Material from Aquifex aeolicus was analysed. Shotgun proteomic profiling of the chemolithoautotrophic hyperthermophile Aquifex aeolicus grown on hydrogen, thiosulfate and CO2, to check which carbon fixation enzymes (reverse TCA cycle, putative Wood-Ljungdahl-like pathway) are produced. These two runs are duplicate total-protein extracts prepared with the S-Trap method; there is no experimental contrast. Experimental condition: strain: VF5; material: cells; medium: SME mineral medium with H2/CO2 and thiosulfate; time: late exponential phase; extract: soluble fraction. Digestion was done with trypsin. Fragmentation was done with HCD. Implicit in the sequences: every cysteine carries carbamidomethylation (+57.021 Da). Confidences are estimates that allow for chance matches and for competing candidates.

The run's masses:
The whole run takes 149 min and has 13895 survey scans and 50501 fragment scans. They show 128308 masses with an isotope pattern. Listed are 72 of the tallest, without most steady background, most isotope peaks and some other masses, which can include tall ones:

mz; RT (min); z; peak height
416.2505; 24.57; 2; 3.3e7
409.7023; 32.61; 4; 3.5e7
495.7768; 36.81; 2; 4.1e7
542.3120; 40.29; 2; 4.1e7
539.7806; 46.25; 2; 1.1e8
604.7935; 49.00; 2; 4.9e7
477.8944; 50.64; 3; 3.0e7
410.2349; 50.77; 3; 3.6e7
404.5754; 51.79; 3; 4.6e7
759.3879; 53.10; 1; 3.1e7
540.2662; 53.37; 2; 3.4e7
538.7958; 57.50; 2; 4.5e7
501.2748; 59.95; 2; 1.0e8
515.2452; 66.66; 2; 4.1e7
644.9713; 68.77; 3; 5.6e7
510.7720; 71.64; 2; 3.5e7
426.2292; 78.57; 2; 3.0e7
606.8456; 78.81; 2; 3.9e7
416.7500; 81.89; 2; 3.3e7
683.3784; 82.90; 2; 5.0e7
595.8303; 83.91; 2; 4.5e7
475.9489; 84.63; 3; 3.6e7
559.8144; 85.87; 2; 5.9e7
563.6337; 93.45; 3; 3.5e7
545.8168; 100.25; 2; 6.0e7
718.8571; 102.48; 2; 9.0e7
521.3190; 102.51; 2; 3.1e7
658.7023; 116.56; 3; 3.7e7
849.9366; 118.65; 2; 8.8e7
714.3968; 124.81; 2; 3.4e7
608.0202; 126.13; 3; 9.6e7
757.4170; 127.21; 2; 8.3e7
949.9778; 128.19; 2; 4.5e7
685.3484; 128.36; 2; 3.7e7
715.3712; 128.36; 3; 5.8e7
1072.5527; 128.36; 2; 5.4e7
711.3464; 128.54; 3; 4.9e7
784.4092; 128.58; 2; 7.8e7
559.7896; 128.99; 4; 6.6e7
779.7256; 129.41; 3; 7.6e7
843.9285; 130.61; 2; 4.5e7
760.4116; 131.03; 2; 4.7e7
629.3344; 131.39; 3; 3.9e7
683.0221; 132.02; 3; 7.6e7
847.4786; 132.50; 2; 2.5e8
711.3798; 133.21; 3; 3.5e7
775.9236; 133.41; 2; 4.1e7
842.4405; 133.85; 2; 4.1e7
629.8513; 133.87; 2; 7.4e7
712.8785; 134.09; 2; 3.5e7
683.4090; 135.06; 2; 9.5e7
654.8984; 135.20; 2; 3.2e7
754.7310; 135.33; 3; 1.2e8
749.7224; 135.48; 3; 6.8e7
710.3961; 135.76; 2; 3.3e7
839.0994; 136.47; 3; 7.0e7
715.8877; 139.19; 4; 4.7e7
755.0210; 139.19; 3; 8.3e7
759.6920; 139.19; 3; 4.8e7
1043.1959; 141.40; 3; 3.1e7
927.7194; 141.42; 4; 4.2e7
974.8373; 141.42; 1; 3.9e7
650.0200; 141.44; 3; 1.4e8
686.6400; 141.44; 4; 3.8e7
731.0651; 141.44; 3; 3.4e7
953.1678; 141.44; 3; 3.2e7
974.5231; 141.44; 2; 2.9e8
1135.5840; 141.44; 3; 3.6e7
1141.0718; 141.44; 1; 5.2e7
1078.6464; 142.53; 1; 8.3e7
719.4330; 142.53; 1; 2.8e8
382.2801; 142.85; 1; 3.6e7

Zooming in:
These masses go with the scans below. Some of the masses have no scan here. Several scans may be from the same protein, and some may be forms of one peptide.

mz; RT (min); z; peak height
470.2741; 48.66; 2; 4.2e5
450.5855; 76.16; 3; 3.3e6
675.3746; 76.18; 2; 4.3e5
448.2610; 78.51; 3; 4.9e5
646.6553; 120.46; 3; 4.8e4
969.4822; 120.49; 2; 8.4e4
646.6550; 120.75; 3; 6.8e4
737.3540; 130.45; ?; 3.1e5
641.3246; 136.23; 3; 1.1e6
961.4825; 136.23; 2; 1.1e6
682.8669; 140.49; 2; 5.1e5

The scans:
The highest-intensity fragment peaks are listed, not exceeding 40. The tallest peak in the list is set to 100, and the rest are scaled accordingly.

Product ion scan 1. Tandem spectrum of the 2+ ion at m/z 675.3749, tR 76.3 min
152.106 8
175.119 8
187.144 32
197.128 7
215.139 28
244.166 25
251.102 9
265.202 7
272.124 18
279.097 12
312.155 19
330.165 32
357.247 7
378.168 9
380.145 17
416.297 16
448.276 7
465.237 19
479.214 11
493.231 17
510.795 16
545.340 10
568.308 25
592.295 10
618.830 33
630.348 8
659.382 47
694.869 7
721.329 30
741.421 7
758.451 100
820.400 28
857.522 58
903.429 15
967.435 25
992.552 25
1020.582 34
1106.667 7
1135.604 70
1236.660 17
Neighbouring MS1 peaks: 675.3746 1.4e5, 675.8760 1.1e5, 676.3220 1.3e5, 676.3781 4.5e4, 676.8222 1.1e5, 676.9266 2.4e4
Labelled peaks: 187.144 (a2) | 197.128 (b2-18) | 215.139 (b2) | 251.102 (int DY-28) | 279.097 (int DY) | 312.155 (b3-18) | 330.165 (b3) | 378.168 (int DYV) | 380.145 (int TDY) | 416.297 (y3) | 465.237 (a4) | 479.214 (int TDYV) | 493.231 (b4) | 510.795 (y8(2+)) | 545.340 (y4) | 568.308 (y9(2+)) | 592.295 (b5) | 618.830 (y10(2+)) | 659.382 (y5) | 741.421 (y6-17) | 758.451 (y6) | 857.522 (y7) | 1020.582 (y8) | 1135.604 (y9) | 1236.660 (y10)
Candidate sequences:
#1 LTDYVVNELRK 99%
Apparently also in the isolation window: VDGIM(ox)VGCETVR, 2+, precursor 676.32. Ions: 175.119 (y1) | 272.124 (b3) | 721.329 (y6) | 820.400 (y7) | 967.435 (y8)

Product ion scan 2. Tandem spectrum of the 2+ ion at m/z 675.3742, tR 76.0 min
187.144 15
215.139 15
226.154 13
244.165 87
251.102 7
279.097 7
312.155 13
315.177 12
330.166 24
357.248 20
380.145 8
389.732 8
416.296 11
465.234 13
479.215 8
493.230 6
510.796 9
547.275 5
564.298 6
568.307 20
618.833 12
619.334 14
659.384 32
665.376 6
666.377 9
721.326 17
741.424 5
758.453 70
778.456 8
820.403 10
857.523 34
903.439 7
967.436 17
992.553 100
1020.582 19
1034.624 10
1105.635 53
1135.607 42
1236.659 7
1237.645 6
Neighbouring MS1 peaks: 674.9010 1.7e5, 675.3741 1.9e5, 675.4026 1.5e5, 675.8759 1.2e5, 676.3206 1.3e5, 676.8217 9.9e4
Same precursor as scan 1 and at about the same time. The peaks in common include that scan's y6, y7, y8, y8(2+), y9, y9(2+), y10 and y10(2+).
Labelled peaks: 187.144 (a2) | 215.139 (b2) | 251.102 (int DY-28) | 279.097 (int DY) | 312.155 (b3-18) | 330.166 (b3) | 380.145 (int TDY) | 416.296 (y3) | 465.234 (a4) | 479.215 (int TDYV) | 493.230 (b4) | 510.796 (y8(2+)) | 568.307 (y9(2+)) | 618.833 (y10(2+)) | 619.334 (y10(2+) M+1) | 659.384 (y5) | 741.424 (y6-17) | 758.453 (y6) | 857.523 (y7) | 1020.582 (y8) | 1135.607 (y9) | 1236.659 (y10)
Candidate sequences:
#1 LTDYVVNELRK 99%

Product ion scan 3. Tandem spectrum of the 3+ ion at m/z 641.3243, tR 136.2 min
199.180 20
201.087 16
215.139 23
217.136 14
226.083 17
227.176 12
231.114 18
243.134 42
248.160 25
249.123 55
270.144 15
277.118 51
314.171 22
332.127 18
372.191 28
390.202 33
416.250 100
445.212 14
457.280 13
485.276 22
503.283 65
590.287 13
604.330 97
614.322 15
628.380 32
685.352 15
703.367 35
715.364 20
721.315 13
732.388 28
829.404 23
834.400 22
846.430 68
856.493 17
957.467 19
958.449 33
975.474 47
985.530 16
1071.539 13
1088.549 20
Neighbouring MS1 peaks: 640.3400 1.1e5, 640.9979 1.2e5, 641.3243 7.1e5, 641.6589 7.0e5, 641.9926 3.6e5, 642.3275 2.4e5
Labelled peaks: 199.180 (int LI-28) | 201.087 (int EA) | 215.139 (int IE-28) | 227.176 (int LI) | 243.134 (int IE) | 248.160 (y2) | 249.123 (a2) | 270.144 (int PAT) | 277.118 (b2) | 314.171 (int IEA) | 332.127 (int EAM) | 372.191 (b3-18) | 390.202 (b3) | 416.250 (y4) | 445.212 (int IEAM) | 485.276 (b4-18) | 503.283 (b4) | 604.330 (y6) | 614.322 (b5-18) | 685.352 (b6-18) | 703.367 (b6) | 715.364 (y7-17) | 732.388 (y7) | 829.404 (y8-17) | 834.400 (b7) | 846.430 (y8) | 957.467 (y9-18) | 958.449 (y9-17) | 975.474 (y9) | 1071.539 (y10-17) | 1088.549 (y10)
Candidate sequences:
#1 EFLIEAMLENQTSPATK 99%

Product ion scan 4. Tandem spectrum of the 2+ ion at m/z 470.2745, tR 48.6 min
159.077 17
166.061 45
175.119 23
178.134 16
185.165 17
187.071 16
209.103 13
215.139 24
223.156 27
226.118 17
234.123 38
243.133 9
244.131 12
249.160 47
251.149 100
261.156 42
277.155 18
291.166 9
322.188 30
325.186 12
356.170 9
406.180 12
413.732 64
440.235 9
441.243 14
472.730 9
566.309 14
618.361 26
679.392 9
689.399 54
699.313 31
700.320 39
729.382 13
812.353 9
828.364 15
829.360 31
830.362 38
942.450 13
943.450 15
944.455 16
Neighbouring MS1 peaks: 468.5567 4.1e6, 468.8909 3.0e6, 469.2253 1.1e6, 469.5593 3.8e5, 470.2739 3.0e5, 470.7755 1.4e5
Labelled peaks: 223.156 (a2) | 244.131 (y2-17) | 251.149 (b2) | 261.156 (y2) | 322.188 (b3) | 325.186 (int PLN) | 356.170 (int HAF) | 413.732 (y7(2+)) | 566.309 (b5) | 618.361 (y5) | 679.392 (b6) | 689.399 (y6)
Candidate sequences:
#1 LHAFPLNK 98%

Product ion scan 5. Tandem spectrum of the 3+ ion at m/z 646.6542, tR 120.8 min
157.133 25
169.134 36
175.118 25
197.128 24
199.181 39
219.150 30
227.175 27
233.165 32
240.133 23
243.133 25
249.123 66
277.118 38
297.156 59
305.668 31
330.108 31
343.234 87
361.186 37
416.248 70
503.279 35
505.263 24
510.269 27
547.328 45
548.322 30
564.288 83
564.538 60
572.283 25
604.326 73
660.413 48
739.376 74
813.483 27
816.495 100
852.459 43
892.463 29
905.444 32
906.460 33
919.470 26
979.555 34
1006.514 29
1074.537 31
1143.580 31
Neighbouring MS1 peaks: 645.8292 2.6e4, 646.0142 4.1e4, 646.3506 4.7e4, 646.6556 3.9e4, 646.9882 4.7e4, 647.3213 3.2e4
Compared with scan 3, the neutral mass is about 15.99 Da heavier. Shared peaks include that scan's b2, b4, y4 and y6.
Labelled peaks: 249.123 (a2) | 277.118 (b2) | 416.248 (y4) | 503.279 (b4) | 604.326 (y6) | 1074.537 (b9-18)
Candidate sequences:
#1 EFLIEAM(ox)LENQTSPATK 90%

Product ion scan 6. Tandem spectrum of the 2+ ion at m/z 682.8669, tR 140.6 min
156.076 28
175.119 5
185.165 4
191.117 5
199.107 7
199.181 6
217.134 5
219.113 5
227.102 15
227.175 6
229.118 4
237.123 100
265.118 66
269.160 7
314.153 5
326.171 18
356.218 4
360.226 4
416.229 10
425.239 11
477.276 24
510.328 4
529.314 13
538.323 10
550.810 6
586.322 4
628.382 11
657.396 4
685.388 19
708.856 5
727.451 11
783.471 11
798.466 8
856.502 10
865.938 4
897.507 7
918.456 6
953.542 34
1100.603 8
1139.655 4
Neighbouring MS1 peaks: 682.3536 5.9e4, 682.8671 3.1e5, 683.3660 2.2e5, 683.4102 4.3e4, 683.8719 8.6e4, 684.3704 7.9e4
Labelled peaks: 156.076 (y1) | 199.107 (int PE-28) | 227.102 (int PE) | 229.118 (int EV) | 237.123 (a2) | 265.118 (b2) | 269.160 (y2) | 326.171 (int PEV) | 360.226 (int VLF) | 416.229 (y3) | 425.239 (int PEVV) | 477.276 (y8(2+)) | 529.314 (y4) | 538.323 (int PEVVL) | 550.810 (y9(2+)) | 628.382 (y5) | 685.388 (int PEVVLF) | 727.451 (y6) | 856.502 (y7) | 953.542 (y8) | 1100.603 (y9)
Candidate sequences:
#1 TYFPEVVLFLH 99%

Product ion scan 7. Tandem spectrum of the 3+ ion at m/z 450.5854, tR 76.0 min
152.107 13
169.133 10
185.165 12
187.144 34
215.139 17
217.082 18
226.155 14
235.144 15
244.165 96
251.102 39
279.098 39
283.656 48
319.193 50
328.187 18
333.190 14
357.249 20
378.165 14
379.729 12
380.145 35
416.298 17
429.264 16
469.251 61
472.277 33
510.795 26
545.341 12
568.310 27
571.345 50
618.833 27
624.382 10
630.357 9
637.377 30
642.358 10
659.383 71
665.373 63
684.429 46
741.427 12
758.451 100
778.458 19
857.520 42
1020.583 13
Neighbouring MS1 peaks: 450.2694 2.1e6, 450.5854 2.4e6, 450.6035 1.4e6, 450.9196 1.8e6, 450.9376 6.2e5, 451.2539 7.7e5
Same neutral mass as scan 2, in a different charge state and at about the same time. Recurring here: that scan's y3, y5, y6, y7, y8, y8(2+), y9(2+) and y10(2+).
Labelled peaks: 187.144 (a2) | 215.139 (b2) | 378.165 (int DYV) | 379.729 (y6(2+)) | 380.145 (int TDY) | 416.298 (y3) | 429.264 (y7(2+)) | 510.795 (y8(2+)) | 545.341 (y4) | 568.310 (y9(2+)) | 618.833 (y10(2+)) | 642.358 (y5-17) | 659.383 (y5) | 741.427 (y6-17) | 758.451 (y6) | 857.520 (y7) | 1020.583 (y8)
Candidate sequences:
#1 LTDYVVNELRK 99%

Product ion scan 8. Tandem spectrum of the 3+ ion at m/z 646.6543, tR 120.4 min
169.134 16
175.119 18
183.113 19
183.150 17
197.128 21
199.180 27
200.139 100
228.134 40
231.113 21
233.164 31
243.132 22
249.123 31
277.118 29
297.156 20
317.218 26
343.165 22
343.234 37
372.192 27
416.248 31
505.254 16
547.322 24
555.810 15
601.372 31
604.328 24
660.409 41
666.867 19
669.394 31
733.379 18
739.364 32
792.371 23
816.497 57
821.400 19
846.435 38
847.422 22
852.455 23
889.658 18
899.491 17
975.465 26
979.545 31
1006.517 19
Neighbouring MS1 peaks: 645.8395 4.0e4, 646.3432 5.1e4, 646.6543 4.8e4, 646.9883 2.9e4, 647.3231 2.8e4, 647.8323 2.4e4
Same precursor as scan 5 and at about the same time. The peaks in common include that scan's b2, y4 and y6.
Labelled peaks: 249.123 (a2) | 277.118 (b2) | 372.192 (b3-18) | 416.248 (y4) | 604.328 (y6) | 846.435 (y8) | 975.465 (y9)
Candidate sequences:
#1 EFLIEAM(ox)LENQTSPATK 90%

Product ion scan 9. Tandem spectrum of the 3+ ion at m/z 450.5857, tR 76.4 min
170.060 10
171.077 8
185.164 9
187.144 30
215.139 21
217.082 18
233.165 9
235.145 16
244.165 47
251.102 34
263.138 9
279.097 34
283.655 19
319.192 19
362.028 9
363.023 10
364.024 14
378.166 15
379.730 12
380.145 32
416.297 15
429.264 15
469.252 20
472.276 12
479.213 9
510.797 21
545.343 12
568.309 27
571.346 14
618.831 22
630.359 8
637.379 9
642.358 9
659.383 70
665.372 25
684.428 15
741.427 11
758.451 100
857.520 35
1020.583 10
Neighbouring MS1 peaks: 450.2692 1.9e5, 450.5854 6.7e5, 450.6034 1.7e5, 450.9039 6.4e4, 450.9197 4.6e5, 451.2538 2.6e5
The same neutral mass as scan 1, at another charge and at about the same time. Shared peaks include scan 1's y4, y5, y6, y7, y8, y8(2+), y9(2+) and y10(2+).
Labelled peaks: 187.144 (a2) | 215.139 (b2) | 217.082 (int TD) | 235.145 (int YV-28) | 251.102 (int DY-28) | 263.138 (int YV) | 279.097 (int DY) | 378.166 (int DYV) | 379.730 (y6(2+)) | 380.145 (int TDY) | 416.297 (y3) | 429.264 (y7(2+)) | 479.213 (int TDYV) | 510.797 (y8(2+)) | 545.343 (y4) | 568.309 (y9(2+)) | 618.831 (y10(2+)) | 642.358 (y5-17) | 659.383 (y5) | 741.427 (y6-17) | 758.451 (y6) | 857.520 (y7) | 1020.583 (y8)
Candidate sequences:
#1 LTDYVVNELRK 99%

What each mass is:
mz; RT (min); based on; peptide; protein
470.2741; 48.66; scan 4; LHAFPLNK; AB hydrolase-1 domain-containing protein (O66664)
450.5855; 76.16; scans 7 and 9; LTDYVVNELRK; AB hydrolase-1 domain-containing protein (O66664)
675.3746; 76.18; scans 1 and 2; LTDYVVNELRK; AB hydrolase-1 domain-containing protein (O66664)
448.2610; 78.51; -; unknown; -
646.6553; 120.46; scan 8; EFLIEAM(ox)LENQTSPATK; AB hydrolase-1 domain-containing protein (O66664)
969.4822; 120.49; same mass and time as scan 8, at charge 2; EFLIEAM(ox)LENQTSPATK; AB hydrolase-1 domain-containing protein (O66664)
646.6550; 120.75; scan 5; EFLIEAM(ox)LENQTSPATK; AB hydrolase-1 domain-containing protein (O66664)
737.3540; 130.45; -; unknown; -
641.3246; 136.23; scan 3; EFLIEAMLENQTSPATK; AB hydrolase-1 domain-containing protein (O66664)
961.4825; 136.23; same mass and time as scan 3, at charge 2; EFLIEAMLENQTSPATK; AB hydrolase-1 domain-containing protein (O66664)
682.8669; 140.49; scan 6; TYFPEVVLFLH; AB hydrolase-1 domain-containing protein (O66664)

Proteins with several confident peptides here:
- Scans 1, 2, 3, 4, 5, 6, 7, 8 and 9: 4 peptides of AB hydrolase-1 domain-containing protein (aq_327, O66664). These scans cover residues 4-20, 60-70 and 133-149 of its 256 residues.